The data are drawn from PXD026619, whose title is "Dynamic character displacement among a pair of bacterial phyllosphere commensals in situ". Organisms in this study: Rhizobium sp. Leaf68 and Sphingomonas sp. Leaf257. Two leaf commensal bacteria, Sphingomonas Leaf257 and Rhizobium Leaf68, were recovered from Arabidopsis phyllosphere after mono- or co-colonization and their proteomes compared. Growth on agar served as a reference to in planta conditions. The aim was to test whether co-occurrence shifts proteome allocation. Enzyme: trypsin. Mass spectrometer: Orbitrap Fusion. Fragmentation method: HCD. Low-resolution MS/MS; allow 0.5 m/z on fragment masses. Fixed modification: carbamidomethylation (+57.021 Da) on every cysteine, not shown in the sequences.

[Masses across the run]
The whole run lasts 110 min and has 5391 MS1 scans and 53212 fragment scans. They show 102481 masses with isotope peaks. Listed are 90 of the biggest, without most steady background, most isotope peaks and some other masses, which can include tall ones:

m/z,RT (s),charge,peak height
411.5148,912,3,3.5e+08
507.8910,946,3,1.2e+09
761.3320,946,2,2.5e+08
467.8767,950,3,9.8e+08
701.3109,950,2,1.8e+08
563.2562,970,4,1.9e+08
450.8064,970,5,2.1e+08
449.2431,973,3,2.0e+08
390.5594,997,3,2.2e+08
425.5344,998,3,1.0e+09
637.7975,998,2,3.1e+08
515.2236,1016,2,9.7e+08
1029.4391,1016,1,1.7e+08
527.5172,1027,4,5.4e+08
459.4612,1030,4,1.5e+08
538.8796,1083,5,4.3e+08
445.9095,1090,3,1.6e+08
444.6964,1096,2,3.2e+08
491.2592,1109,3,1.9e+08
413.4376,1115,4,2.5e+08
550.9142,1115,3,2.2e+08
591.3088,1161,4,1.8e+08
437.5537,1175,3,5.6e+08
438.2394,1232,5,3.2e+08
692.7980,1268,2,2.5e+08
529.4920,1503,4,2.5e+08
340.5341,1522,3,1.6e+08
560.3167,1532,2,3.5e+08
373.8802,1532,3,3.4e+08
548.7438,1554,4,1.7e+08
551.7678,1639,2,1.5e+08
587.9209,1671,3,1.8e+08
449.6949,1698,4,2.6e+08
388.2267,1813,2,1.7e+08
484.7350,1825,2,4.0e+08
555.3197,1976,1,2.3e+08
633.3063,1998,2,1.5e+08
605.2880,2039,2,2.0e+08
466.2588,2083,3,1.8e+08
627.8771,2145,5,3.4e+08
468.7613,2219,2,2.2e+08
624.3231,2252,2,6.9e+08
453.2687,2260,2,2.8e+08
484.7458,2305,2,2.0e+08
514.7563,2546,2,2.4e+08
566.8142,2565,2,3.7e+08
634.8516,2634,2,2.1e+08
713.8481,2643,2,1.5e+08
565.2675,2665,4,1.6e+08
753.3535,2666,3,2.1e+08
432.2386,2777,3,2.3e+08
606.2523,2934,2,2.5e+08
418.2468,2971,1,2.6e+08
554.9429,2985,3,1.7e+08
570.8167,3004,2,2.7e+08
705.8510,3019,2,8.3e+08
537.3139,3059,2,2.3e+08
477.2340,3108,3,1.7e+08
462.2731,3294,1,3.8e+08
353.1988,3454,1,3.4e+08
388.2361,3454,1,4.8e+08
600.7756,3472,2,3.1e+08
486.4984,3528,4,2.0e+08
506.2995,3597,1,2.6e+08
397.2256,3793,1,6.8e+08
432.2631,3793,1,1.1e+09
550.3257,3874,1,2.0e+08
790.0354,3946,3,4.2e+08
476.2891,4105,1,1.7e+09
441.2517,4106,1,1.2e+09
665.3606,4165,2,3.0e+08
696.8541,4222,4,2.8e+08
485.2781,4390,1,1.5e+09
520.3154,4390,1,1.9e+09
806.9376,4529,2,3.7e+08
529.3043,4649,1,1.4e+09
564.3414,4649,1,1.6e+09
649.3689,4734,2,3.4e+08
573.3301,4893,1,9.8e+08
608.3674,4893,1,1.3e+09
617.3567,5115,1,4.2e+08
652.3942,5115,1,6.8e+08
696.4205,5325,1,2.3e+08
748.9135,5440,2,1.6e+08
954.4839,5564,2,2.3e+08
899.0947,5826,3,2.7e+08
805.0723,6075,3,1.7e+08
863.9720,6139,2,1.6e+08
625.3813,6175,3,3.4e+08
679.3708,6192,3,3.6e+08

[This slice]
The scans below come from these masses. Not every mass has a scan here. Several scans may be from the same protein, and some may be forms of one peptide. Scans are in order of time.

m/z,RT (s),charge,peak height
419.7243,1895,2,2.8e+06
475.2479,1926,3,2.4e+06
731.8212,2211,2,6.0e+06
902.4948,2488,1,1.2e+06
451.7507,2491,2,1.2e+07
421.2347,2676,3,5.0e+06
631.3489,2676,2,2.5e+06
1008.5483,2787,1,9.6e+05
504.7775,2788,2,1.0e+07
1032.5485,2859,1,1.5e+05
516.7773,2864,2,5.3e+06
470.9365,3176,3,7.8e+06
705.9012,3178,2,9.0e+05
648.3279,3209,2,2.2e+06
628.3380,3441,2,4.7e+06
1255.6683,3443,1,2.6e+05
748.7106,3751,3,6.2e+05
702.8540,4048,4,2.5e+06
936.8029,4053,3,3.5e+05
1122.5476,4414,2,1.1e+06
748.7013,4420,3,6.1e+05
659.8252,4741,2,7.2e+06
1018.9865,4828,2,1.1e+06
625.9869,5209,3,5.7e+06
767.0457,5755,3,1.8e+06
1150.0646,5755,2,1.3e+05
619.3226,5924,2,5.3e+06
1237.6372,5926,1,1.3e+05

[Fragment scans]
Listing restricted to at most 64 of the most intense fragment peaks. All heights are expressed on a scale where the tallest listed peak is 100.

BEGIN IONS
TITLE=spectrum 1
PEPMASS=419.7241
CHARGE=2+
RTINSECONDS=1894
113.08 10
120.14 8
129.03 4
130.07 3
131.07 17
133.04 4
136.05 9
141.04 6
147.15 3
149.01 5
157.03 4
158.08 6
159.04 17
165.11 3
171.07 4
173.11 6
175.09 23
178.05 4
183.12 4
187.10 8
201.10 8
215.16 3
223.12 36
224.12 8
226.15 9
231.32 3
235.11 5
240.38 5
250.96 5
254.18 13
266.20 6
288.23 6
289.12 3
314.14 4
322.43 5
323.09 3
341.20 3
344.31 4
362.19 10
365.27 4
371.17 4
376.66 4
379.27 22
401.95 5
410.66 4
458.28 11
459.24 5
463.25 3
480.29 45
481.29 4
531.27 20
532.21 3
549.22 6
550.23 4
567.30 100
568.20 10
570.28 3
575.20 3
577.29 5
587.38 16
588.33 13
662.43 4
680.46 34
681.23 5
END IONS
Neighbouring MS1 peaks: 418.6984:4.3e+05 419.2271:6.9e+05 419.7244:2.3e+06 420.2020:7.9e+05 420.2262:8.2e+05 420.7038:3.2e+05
Plausible peptides:
  GTLSTGFR (prob. 98%)
Source protein: TonB-dependent receptor (N4G62_01805, A0ABU5LLF3, Sphingomonas sanguinis)
Assigned peaks: 175.09: y(1), 379.27: y(3), 480.29: y(4), 567.30: y(5), 680.46: y(6), 159.04: b(2), 158.08: y(1)-NH3, 362.19: y(3)-NH3, 463.25: y(4)-NH3, 662.43: y(6)-H2O, 141.04: b(2)-H2O, 254.18: b(3)-H2O, 341.20: b(4)-H2O, 131.07: a(2), 120.14: imm(F), 481.29: y(4) M+1, 568.20: y(5) M+1

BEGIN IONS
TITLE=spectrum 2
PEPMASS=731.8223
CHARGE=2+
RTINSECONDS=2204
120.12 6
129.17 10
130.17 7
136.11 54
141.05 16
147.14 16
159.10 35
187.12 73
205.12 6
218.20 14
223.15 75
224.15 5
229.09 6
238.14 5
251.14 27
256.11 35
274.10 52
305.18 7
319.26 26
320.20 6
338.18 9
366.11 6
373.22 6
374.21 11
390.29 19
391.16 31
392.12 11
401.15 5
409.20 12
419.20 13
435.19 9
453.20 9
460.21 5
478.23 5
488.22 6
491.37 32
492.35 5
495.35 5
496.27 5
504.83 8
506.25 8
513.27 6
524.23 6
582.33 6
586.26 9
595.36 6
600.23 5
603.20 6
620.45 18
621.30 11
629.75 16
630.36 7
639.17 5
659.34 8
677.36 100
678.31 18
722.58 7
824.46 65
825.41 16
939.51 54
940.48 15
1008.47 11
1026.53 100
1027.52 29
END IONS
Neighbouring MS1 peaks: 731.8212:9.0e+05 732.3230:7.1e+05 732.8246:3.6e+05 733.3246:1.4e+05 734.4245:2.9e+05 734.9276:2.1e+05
Plausible peptides:
  GESYSDFGETATAK (prob. 99%)
Source protein: TonB-dependent receptor (N4G62_01805, A0ABU5LLF3, Sphingomonas sanguinis)
Assigned peaks: 147.14: y(1), 218.20: y(2), 319.26: y(3), 390.29: y(4), 491.37: y(5), 620.45: y(6), 677.36: y(7), 824.46: y(8), 939.51: y(9), 1026.53: y(10), 595.36: y(11)++, 187.12: b(2), 274.10: b(3), 524.23: b(5), 639.17: b(6), 129.17: y(1)-H2O, 373.22: y(4)-NH3, 659.34: y(7)-H2O, 1008.47: y(10)-H2O, 256.11: b(3)-H2O, 419.20: b(4)-H2O, 506.25: b(5)-H2O, 159.10: a(2), 409.20: a(4), 496.27: a(5), 120.12: imm(F), 136.11: imm(Y), 492.35: y(5) M+1, 678.31: y(7) M+1, 825.41: y(8) M+1, 940.48: y(9) M+1, 1027.52: y(10) M+1

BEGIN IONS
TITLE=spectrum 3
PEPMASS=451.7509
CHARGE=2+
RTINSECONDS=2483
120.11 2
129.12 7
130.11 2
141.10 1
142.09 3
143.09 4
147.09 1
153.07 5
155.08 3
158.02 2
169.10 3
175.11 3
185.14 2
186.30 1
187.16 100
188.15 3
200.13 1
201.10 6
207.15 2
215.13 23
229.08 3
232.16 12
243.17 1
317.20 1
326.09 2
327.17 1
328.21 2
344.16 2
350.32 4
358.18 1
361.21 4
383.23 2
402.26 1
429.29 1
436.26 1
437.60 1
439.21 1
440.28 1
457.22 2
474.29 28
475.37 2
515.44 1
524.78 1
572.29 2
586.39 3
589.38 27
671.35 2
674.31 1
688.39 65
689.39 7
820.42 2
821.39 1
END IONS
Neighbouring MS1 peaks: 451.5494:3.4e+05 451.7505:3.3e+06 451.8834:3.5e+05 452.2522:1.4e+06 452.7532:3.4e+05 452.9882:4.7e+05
Plausible peptides:
  TIVDLEGR (prob. 99%)
Source protein: TonB-dependent receptor (N4G62_01805, A0ABU5LLF3, Sphingomonas sanguinis)
Assigned peaks: 175.11: y(1), 232.16: y(2), 361.21: y(3), 474.29: y(4), 589.38: y(5), 688.39: y(6), 215.13: b(2), 158.02: y(1)-NH3, 344.16: y(3)-NH3, 187.16: a(2), 475.37: y(4) M+1, 689.39: y(6) M+1

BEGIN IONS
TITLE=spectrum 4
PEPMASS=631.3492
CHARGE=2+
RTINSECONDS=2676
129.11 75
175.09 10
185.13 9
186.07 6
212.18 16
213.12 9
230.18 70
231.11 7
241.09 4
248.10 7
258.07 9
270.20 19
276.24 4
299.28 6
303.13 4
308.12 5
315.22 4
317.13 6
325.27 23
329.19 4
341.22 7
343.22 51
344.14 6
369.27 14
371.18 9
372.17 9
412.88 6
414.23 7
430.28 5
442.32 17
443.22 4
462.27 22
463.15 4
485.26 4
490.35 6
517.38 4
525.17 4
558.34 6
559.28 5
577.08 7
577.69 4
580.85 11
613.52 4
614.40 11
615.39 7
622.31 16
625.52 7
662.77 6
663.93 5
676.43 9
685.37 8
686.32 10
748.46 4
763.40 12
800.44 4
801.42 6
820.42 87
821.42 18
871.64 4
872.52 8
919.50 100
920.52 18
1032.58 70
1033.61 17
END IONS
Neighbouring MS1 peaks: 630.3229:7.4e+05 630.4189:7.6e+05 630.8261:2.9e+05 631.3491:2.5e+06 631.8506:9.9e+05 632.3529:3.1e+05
Plausible peptides:
  TKIVGSVDWTR (prob. 99%)
Source protein: TonB-dependent receptor (N4G62_01805, A0ABU5LLF3, Sphingomonas sanguinis)
Assigned peaks: 175.09: y(1), 276.24: y(2), 462.27: y(3), 676.43: y(5), 763.40: y(6), 820.42: y(7), 919.50: y(8), 1032.58: y(9), 580.85: y(10)++, 230.18: b(2), 343.22: b(3), 442.32: b(4), 685.37: b(7), 800.44: b(8), 212.18: b(2)-H2O, 325.27: b(3)-H2O, 315.22: a(3), 558.34: a(6), 622.31: prec-H2O++, 443.22: b(4) M+1, 463.15: y(3) M+1, 821.42: y(7) M+1, 920.52: y(8) M+1, 1033.61: y(9) M+1

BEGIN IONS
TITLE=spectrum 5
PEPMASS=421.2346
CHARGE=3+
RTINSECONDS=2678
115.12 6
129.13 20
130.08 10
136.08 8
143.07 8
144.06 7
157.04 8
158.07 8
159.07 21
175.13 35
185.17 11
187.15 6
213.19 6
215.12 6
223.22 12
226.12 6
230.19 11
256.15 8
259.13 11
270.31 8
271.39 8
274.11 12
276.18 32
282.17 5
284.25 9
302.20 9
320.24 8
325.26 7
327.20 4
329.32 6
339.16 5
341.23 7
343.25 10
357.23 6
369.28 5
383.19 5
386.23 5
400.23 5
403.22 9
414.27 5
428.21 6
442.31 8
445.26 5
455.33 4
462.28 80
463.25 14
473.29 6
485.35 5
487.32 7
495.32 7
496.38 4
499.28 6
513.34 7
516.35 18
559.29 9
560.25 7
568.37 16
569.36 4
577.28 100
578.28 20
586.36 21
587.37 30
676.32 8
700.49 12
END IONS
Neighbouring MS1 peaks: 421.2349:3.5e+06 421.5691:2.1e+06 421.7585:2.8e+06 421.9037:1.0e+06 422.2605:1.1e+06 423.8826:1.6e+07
The same neutral mass as scan 4, in a different charge state and at about the same time. The peaks in common include scan 4's b(2), b(4), y(1), y(2), y(3) and y(5).
Plausible peptides:
  TKIVGSVDWTR (prob. 99%)
Source protein: TonB-dependent receptor (N4G62_01805, A0ABU5LLF3, Sphingomonas sanguinis)
Assigned peaks: 175.13: y(1), 276.18: y(2), 462.28: y(3), 577.28: y(4), 676.32: y(5), 230.19: b(2), 442.31: b(4), 499.28: b(5), 586.36: b(6), 259.13: y(2)-NH3, 445.26: y(3)-NH3, 559.29: y(4)-H2O, 325.26: b(3)-H2O, 568.37: b(6)-H2O, 343.25: b(3) or b(7)++, 159.07: imm(W), 463.25: y(3) M+1, 578.28: y(4) M+1

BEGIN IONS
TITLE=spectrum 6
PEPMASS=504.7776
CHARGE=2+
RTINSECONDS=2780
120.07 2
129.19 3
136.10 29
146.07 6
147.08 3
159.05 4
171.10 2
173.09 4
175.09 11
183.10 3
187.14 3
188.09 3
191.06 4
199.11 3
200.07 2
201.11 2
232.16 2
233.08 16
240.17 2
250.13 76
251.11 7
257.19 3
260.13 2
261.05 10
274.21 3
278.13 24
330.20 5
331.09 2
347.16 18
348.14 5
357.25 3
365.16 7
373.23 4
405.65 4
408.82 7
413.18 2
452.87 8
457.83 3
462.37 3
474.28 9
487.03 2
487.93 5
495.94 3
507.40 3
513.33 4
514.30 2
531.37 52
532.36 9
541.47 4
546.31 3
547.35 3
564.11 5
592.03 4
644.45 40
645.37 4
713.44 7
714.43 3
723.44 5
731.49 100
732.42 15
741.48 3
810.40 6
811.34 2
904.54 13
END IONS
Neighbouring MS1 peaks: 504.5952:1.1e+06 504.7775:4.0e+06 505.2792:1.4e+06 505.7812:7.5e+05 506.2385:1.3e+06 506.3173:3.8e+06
Plausible peptides:
  NYSLGTVVR (prob. 99%)
Source protein: TonB-dependent receptor (N4G62_01805, A0ABU5LLF3, Sphingomonas sanguinis)
Assigned peaks: 175.09: y(1), 274.21: y(2), 373.23: y(3), 474.28: y(4), 531.37: y(5), 644.45: y(6), 731.49: y(7), 278.13: b(2), 365.16: b(3), 513.33: y(5)-H2O, 713.44: y(7)-H2O, 260.13: b(2)-H2O, 261.05: b(2)-NH3, 347.16: b(3)-H2O, 250.13: a(2), 136.10: imm(Y), 532.36: y(5) M+1, 645.37: y(6) M+1, 732.42: y(7) M+1

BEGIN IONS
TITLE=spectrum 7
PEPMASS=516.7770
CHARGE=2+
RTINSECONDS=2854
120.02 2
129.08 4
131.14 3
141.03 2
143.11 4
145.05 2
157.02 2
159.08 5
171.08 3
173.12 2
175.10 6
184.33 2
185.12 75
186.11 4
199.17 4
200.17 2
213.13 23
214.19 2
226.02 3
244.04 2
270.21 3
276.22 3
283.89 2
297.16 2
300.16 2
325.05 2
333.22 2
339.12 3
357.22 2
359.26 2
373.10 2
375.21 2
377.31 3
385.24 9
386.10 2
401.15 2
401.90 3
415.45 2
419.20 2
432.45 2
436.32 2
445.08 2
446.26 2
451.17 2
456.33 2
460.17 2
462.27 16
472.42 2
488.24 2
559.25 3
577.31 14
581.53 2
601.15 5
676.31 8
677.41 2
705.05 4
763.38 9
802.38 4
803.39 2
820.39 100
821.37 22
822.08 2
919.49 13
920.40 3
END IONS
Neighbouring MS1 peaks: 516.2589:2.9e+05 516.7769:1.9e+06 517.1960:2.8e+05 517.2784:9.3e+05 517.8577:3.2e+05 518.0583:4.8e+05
Relative to scan 5, this peptide measures about 229.14 Da lighter. Shared peaks include scan 5's y(1), y(2), y(3), y(4) and y(5). Moved by the same mass: scan 5's b(4) to 213.13 (b(2) here), b(5) to 270.21 (b(3) here).
Plausible peptides:
  IVGSVDWTR (prob. 99%)
Source protein: TonB-dependent receptor (N4G62_01805, A0ABU5LLF3, Sphingomonas sanguinis)
Assigned peaks: 175.10: y(1), 276.22: y(2), 462.27: y(3), 577.31: y(4), 676.31: y(5), 763.38: y(6), 820.39: y(7), 919.49: y(8), 213.13: b(2), 270.21: b(3), 456.33: b(5), 559.25: y(4)-H2O, 802.38: y(7)-H2O, 339.12: b(4)-H2O, 185.12: a(2), 159.08: imm(W), 677.41: y(5) M+1, 821.37: y(7) M+1, 920.40: y(8) M+1

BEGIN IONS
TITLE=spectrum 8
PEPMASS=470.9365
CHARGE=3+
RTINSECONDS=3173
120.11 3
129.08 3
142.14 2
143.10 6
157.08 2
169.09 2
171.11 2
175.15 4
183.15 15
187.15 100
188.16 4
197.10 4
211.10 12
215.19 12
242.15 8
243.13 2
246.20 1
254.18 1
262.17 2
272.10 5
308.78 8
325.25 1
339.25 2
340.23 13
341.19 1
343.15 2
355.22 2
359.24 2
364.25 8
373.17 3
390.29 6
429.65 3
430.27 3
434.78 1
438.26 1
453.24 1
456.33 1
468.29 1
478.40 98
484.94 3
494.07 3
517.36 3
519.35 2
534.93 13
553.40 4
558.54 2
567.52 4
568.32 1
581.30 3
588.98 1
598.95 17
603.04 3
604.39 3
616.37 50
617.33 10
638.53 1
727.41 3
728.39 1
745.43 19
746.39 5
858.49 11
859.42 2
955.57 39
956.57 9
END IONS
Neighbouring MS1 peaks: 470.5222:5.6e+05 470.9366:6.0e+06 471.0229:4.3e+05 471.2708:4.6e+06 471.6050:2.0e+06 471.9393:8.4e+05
Plausible peptides:
  TLGALPLEPEKSR (prob. 99%)
Source protein: TonB-dependent receptor (N4G62_01805, A0ABU5LLF3, Sphingomonas sanguinis)
Assigned peaks: 175.15: y(1), 390.29: y(3), 616.37: y(5), 308.78: y(5)++, 745.43: y(6), 858.49: y(7), 955.57: y(8), 478.40: y(8)++, 534.93: y(9)++, 598.95: y(11)++, 215.19: b(2), 272.10: b(3), 343.15: b(4), 553.40: b(6), 727.41: y(6)-H2O, 364.25: y(6)-H2O++, 197.10: b(2)-H2O, 187.15: a(2), 617.33: y(5) M+1, 728.39: y(6)-H2O M+1, 746.39: y(6) M+1, 859.42: y(7) M+1, 956.57: y(8) M+1

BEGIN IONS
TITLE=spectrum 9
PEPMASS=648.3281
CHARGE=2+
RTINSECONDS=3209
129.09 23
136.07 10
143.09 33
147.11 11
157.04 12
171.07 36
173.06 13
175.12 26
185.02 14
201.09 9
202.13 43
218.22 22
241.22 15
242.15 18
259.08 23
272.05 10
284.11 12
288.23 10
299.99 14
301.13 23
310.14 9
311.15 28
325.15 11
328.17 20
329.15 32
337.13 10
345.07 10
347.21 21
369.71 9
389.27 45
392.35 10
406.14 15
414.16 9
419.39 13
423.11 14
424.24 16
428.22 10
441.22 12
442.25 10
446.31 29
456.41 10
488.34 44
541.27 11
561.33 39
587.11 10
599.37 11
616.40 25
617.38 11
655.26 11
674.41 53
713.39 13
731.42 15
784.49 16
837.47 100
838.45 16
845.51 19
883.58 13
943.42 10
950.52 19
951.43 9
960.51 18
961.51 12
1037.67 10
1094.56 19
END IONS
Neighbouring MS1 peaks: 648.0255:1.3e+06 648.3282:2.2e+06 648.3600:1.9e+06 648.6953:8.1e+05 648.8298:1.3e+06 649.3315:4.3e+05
Plausible peptides:
  SNGSLYLDVEAK (prob. 99%)
Source protein: TonB-dependent receptor (N4G62_01805, A0ABU5LLF3, Sphingomonas sanguinis)
Assigned peaks: 147.11: y(1), 218.22: y(2), 347.21: y(3), 446.31: y(4), 561.33: y(5), 674.41: y(6), 837.47: y(7), 419.39: y(7)++, 950.52: y(8), 1037.67: y(9), 1094.56: y(10), 202.13: b(2), 259.08: b(3), 129.09: y(1)-H2O, 185.02: b(2)-NH3, 241.22: b(3)-H2O, 242.15: b(3)-NH3, 328.17: b(4)-H2O, 329.15: b(4)-NH3, 441.22: b(5)-H2O, 136.07: imm(Y), 838.45: y(7) M+1, 951.43: y(8) M+1

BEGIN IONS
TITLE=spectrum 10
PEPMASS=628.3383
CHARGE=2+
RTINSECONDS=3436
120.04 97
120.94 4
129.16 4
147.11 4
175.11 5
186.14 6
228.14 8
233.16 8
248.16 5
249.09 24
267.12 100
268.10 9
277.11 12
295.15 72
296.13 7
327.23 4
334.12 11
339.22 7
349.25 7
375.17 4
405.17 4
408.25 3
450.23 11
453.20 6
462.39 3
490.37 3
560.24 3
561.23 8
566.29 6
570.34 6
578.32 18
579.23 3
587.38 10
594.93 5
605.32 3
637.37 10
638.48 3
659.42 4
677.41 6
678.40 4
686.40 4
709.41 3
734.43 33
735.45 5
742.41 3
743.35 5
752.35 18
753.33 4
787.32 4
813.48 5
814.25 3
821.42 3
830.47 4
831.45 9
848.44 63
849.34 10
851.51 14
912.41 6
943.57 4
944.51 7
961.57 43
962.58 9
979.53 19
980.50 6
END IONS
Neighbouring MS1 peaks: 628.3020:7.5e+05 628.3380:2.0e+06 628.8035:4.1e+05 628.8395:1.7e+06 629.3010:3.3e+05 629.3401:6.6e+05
Plausible peptides:
  FFINGVQTTTK (prob. 99%)
Source protein: TonB-dependent receptor (N4G62_01805, A0ABU5LLF3, Sphingomonas sanguinis)
Assigned peaks: 147.11: y(1), 248.16: y(2), 349.25: y(3), 450.23: y(4), 578.32: y(5), 677.41: y(6), 339.22: y(6)++, 734.43: y(7), 848.44: y(8), 961.57: y(9), 295.15: b(2), 408.25: b(3), 678.40: b(6), 129.16: y(1)-H2O, 560.24: y(5)-H2O, 659.42: y(6)-H2O, 830.47: y(8)-H2O, 831.45: y(8)-NH3, 943.57: y(9)-H2O, 944.51: y(9)-NH3, 277.11: b(2)-H2O, 267.12: a(2), 735.45: y(7) M+1, 849.34: y(8) M+1, 962.58: y(9) M+1

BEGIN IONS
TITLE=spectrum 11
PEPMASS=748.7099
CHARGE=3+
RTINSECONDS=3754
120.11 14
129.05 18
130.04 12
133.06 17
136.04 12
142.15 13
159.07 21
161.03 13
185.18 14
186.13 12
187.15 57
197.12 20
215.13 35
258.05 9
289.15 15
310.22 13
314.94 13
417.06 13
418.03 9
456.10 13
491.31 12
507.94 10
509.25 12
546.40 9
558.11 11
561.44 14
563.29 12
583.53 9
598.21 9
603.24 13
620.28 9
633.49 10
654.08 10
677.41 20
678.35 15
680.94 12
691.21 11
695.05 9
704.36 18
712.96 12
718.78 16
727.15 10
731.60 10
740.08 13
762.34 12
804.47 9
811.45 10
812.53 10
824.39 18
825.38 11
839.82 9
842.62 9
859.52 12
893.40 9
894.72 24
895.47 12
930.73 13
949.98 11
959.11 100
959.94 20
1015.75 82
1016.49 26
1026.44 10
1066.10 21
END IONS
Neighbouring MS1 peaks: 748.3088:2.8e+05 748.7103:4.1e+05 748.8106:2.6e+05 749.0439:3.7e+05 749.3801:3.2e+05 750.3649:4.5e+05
Against scan 2, this peptide measures about 781.48 Da heavier. Recurring here: that scan's y(5), y(6), y(7), y(8) and y(10).
Plausible peptides:
  LTLGAAVRGESYSDFGETATAK (prob. 99%)
Source protein: TonB-dependent receptor (N4G62_01805, A0ABU5LLF3, Sphingomonas sanguinis)
Assigned peaks: 491.31: y(5), 620.28: y(6), 677.41: y(7), 824.39: y(8), 1026.44: y(10), 859.52: y(16)++, 930.73: y(18)++, 959.11: y(19)++, 1015.75: y(20)++, 1066.10: y(21)++, 215.13: b(2), 456.10: b(5), 129.05: y(1)-H2O, 197.12: b(2)-H2O, 310.22: b(3)-H2O, 509.25: b(6)-H2O, 187.15: a(2), 120.11: imm(F), 136.04: imm(Y), 825.38: y(8) M+1

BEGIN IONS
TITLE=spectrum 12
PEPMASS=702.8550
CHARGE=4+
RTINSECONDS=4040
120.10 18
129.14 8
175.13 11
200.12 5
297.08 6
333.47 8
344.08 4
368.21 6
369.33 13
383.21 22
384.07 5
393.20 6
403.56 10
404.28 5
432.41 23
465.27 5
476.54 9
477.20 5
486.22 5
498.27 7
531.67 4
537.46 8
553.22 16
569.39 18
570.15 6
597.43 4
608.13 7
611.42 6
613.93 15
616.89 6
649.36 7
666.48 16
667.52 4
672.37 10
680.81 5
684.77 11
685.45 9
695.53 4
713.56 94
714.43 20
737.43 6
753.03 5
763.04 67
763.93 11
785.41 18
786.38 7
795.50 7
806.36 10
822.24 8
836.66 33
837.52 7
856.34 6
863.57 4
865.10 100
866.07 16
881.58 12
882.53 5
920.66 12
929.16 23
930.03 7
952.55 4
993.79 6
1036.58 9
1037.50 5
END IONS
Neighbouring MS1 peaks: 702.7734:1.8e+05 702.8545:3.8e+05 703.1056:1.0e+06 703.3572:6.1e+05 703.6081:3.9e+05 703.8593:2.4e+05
Plausible peptides:
  APGAAANLASGAQGFVGFRPENQVDAHR (prob. 98%)
Source protein: TonB-dependent receptor (N4G62_01805, A0ABU5LLF3, Sphingomonas sanguinis)
Assigned peaks: 175.13: y(1), 383.21: y(3), 498.27: y(4), 597.43: y(5), 611.42: y(10)++, 684.77: y(11)++, 713.56: y(12)++, 763.04: y(13)++, 836.66: y(14)++, 865.10: y(15)++, 929.16: y(16)++, 1036.58: y(19)++, 297.08: b(4), 368.21: b(5), 553.22: b(7), 666.48: b(8), 737.43: b(9), 369.33: b(9)++, 881.58: b(11), 952.55: b(12), 569.39: b(14)++, 649.36: b(8)-NH3, 806.36: b(10)-H2O, 120.10: imm(F), 384.07: y(3) M+1, 667.52: b(8) M+1, 882.53: b(11) M+1

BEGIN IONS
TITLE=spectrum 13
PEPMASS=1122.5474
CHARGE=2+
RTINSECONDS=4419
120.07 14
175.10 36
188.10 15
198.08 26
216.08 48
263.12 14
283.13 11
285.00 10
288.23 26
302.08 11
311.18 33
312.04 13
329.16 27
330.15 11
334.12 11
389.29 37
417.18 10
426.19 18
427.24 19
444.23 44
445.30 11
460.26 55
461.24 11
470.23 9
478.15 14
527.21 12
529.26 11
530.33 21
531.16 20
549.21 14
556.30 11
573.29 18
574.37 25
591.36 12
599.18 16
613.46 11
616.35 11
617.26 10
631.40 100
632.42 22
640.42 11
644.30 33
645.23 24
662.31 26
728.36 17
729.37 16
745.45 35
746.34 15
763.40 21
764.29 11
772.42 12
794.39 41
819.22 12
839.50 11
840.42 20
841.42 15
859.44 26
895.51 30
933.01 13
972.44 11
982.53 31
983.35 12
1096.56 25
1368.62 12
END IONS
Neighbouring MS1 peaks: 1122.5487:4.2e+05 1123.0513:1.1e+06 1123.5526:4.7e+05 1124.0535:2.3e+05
Plausible peptides:
  NTIDFATLNSANSTYGNATLR (prob. 99%)
Source protein: TonB-dependent receptor (N4G62_01805, A0ABU5LLF3, Sphingomonas sanguinis)
Assigned peaks: 175.10: y(1), 288.23: y(2), 389.29: y(3), 460.26: y(4), 574.37: y(5), 631.40: y(6), 794.39: y(7), 895.51: y(8), 982.53: y(9), 1096.56: y(10), 1368.62: y(13), 216.08: b(2), 329.16: b(3), 444.23: b(4), 591.36: b(5), 662.31: b(6), 763.40: b(7), 556.30: y(5)-H2O, 613.46: y(6)-H2O, 198.08: b(2)-H2O, 311.18: b(3)-H2O, 426.19: b(4)-H2O, 427.24: b(4)-NH3, 573.29: b(5)-H2O, 644.30: b(6)-H2O, 745.45: b(7)-H2O, 859.44: b(8)-NH3, 972.44: b(9)-H2O, 188.10: a(2), 120.07: imm(F), 445.30: b(4) M+1, 461.24: y(4) M+1, 632.42: y(6) M+1, 764.29: b(7) M+1, 983.35: y(9) M+1

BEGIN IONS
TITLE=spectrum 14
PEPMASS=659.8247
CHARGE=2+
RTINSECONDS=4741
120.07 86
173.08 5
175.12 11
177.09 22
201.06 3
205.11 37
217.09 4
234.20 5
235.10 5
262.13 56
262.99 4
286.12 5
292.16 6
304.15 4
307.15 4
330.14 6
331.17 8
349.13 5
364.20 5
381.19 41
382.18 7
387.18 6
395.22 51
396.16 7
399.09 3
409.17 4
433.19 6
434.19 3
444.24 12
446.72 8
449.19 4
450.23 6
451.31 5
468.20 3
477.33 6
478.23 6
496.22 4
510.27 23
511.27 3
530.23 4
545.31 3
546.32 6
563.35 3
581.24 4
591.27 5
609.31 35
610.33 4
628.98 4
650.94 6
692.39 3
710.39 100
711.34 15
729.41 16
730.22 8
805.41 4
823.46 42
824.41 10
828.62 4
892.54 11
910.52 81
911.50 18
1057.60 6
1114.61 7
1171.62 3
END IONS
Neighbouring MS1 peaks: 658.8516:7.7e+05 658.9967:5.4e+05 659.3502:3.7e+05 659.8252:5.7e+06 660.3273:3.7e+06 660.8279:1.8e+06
Plausible peptides:
  FGGFSLTVDGYR (prob. 99%)
Source protein: TonB-dependent receptor (N4G62_01805, A0ABU5LLF3, Sphingomonas sanguinis)
Assigned peaks: 175.12: y(1), 395.22: y(3), 510.27: y(4), 710.39: y(6), 823.46: y(7), 910.52: y(8), 1057.60: y(9), 1114.61: y(10), 1171.62: y(11), 205.11: b(2), 262.13: b(3), 409.17: b(4), 496.22: b(5), 805.41: y(7)-H2O, 892.54: y(8)-H2O, 446.72: y(8)-H2O++, 478.23: b(5)-H2O, 177.09: a(2), 234.20: a(3), 381.19: a(4), 468.20: a(5), 609.31: y(5) or b(6), 650.94: prec-H2O++, 396.16: y(3) M+1, 511.27: y(4) M+1, 711.34: y(6) M+1, 824.41: y(7) M+1, 911.50: y(8) M+1

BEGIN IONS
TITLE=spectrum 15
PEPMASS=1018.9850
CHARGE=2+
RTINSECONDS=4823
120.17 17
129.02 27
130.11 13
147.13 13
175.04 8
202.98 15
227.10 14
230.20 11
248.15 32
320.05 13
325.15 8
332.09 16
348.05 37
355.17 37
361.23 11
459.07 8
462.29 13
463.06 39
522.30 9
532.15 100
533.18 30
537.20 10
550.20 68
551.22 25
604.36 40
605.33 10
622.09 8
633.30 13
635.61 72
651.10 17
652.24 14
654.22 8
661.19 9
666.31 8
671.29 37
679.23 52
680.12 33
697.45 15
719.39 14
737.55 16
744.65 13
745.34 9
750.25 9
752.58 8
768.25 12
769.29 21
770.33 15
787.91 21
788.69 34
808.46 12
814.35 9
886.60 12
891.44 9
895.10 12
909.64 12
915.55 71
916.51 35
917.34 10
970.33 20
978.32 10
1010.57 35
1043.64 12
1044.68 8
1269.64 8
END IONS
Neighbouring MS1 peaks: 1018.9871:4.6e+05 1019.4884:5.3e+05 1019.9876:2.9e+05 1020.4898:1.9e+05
Plausible peptides: unassigned

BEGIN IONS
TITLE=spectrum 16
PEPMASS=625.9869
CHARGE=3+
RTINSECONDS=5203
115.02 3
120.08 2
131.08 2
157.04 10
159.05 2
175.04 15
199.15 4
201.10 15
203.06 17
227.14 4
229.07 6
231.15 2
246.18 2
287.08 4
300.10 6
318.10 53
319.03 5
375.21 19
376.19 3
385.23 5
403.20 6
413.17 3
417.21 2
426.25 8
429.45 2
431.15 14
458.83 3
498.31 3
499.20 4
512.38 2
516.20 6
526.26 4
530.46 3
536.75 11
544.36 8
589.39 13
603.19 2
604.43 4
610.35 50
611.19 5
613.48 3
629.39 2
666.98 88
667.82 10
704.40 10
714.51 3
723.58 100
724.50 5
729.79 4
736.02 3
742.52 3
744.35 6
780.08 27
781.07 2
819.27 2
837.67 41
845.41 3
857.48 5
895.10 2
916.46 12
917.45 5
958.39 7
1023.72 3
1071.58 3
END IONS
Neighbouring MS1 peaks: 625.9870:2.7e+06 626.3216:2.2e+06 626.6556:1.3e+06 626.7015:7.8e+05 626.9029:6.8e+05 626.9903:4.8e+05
Plausible peptides:
  SDDLLIFRPDDVDLSR (prob. 99%)
Source protein: Glycosidase (N4G62_00435, A0ABU5LL70, Sphingomonas sanguinis)
Assigned peaks: 375.21: y(3), 589.39: y(5), 704.40: y(6), 916.46: y(8), 458.83: y(8)++, 536.75: y(9)++, 610.35: y(10)++, 666.98: y(11)++, 723.58: y(12)++, 780.08: y(13)++, 837.67: y(14)++, 895.10: y(15)++, 203.06: b(2), 318.10: b(3), 431.15: b(4), 544.36: b(5), 157.04: y(1)-H2O, 300.10: b(3)-H2O, 413.17: b(4)-H2O, 526.26: b(5)-H2O, 629.39: a(6), 175.04: y(1) or a(2), 120.08: imm(F), 376.19: y(3) M+1, 917.45: y(8) M+1

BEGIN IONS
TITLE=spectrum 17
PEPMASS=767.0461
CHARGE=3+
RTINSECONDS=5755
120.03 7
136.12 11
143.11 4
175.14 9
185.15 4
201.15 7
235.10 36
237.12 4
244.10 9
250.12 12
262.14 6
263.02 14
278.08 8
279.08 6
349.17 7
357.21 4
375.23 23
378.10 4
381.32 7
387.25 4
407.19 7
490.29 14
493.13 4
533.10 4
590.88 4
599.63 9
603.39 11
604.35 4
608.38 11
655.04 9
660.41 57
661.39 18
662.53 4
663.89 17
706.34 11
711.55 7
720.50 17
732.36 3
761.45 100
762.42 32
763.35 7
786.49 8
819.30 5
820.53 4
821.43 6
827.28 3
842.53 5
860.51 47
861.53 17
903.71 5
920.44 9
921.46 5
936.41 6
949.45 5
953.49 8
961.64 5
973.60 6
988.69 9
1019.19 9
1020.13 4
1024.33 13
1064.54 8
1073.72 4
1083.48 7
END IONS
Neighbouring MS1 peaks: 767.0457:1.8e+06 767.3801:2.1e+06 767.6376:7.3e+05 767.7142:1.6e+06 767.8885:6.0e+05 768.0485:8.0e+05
Plausible peptides:
  DFDDGRLTYDQLVTGLDLSR (prob. 99%)
Source protein: TonB-dependent receptor (N4G62_01805, A0ABU5LLF3, Sphingomonas sanguinis)
Assigned peaks: 175.14: y(1), 262.14: y(2), 375.23: y(3), 490.29: y(4), 603.39: y(5), 660.41: y(6), 761.45: y(7), 381.32: y(7)++, 860.51: y(8), 973.60: y(9), 961.64: y(17)++, 1019.19: y(18)++, 263.02: b(2), 378.10: b(3), 493.13: b(4), 706.34: b(6), 819.30: b(7), 920.44: b(8), 1083.48: b(9), 663.89: b(11)++, 720.50: b(12)++, 244.10: y(2)-H2O, 357.21: y(3)-H2O, 842.53: y(8)-H2O, 655.04: b(11)-H2O++, 235.10: a(2), 120.03: imm(F), 136.12: imm(Y), 604.35: y(5) M+1, 661.39: y(6) M+1, 762.42: y(7) M+1, 861.53: y(8) M+1, 921.46: b(8) M+1

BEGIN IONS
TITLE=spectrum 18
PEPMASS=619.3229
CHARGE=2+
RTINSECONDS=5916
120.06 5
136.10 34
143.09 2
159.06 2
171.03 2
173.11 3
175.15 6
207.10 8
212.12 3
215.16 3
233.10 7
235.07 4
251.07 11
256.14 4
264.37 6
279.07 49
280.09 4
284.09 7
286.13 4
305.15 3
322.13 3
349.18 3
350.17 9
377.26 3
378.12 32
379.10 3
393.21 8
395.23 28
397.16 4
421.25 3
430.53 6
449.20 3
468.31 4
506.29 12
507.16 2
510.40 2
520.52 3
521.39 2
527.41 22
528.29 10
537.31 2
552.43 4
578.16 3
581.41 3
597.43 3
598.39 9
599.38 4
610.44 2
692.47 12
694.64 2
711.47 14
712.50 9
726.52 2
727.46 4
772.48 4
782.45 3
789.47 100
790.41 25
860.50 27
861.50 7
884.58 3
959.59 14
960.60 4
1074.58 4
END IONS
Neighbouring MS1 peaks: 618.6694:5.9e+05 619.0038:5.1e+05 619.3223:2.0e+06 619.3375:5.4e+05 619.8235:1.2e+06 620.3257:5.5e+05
Plausible peptides:
  YDVAPWLAFR (prob. 99%)
Source protein: TonB-dependent receptor (N4G62_01805, A0ABU5LLF3, Sphingomonas sanguinis)
Assigned peaks: 175.15: y(1), 322.13: y(2), 393.21: y(3), 506.29: y(4), 692.47: y(5), 789.47: y(6), 395.23: y(6)++, 860.50: y(7), 959.59: y(8), 1074.58: y(9), 279.07: b(2), 378.12: b(3), 449.20: b(4), 305.15: y(2)-NH3, 772.48: y(6)-NH3, 251.07: a(2), 350.17: a(3), 421.25: a(4), 610.44: prec-H2O++, 120.06: imm(F), 159.06: imm(W), 379.10: b(3) M+1, 507.16: y(4) M+1, 790.41: y(6) M+1, 861.50: y(7) M+1, 960.60: y(8) M+1

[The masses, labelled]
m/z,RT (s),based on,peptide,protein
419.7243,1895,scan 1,GTLSTGFR,TonB-dependent receptor (A0ABU5LLF3)
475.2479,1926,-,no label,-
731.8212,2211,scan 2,GESYSDFGETATAK,TonB-dependent receptor (A0ABU5LLF3)
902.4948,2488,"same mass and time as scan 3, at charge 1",TIVDLEGR,TonB-dependent receptor (A0ABU5LLF3)
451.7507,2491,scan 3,TIVDLEGR,TonB-dependent receptor (A0ABU5LLF3)
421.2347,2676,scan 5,TKIVGSVDWTR,TonB-dependent receptor (A0ABU5LLF3)
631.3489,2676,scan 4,TKIVGSVDWTR,TonB-dependent receptor (A0ABU5LLF3)
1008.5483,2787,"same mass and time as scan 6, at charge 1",NYSLGTVVR,TonB-dependent receptor (A0ABU5LLF3)
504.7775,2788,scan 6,NYSLGTVVR,TonB-dependent receptor (A0ABU5LLF3)
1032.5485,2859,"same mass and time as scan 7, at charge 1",IVGSVDWTR,TonB-dependent receptor (A0ABU5LLF3)
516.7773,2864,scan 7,IVGSVDWTR,TonB-dependent receptor (A0ABU5LLF3)
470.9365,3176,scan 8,TLGALPLEPEKSR,TonB-dependent receptor (A0ABU5LLF3)
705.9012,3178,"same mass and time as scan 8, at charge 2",TLGALPLEPEKSR,TonB-dependent receptor (A0ABU5LLF3)
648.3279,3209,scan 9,SNGSLYLDVEAK,TonB-dependent receptor (A0ABU5LLF3)
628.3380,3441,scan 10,FFINGVQTTTK,TonB-dependent receptor (A0ABU5LLF3)
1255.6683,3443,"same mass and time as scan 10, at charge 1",FFINGVQTTTK,TonB-dependent receptor (A0ABU5LLF3)
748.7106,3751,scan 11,LTLGAAVRGESYSDFGETATAK,TonB-dependent receptor (A0ABU5LLF3)
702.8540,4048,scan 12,APGAAANLASGAQGFVGFRPENQVDAHR,TonB-dependent receptor (A0ABU5LLF3)
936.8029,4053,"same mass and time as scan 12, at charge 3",APGAAANLASGAQGFVGFRPENQVDAHR,TonB-dependent receptor (A0ABU5LLF3)
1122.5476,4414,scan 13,NTIDFATLNSANSTYGNATLR,TonB-dependent receptor (A0ABU5LLF3)
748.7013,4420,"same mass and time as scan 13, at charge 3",NTIDFATLNSANSTYGNATLR,TonB-dependent receptor (A0ABU5LLF3)
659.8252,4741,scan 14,FGGFSLTVDGYR,TonB-dependent receptor (A0ABU5LLF3)
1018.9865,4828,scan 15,no label,-
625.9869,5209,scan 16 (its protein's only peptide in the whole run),SDDLLIFRPDDVDLSR,Glycosidase (A0ABU5LL70) (rests on one peptide)
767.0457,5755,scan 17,DFDDGRLTYDQLVTGLDLSR,TonB-dependent receptor (A0ABU5LLF3)
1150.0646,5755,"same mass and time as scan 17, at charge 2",DFDDGRLTYDQLVTGLDLSR,TonB-dependent receptor (A0ABU5LLF3)
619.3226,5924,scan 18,YDVAPWLAFR,TonB-dependent receptor (A0ABU5LLF3)
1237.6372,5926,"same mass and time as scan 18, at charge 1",YDVAPWLAFR,TonB-dependent receptor (A0ABU5LLF3)

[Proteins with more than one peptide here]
- Scans 1, 2, 3, 4, 5, 6, 7, 8, 9, 10, 11, 12, 13, 14, 17 and 18: 15 peptides of TonB-dependent receptor (N4G62_01805, A0ABU5LLF3, Sphingomonas sanguinis). These scans cover residues 366-406, 441-480, 485-506, 511-528, 564-597, 632-642, 705-715 and 747-754 of its 811 residues.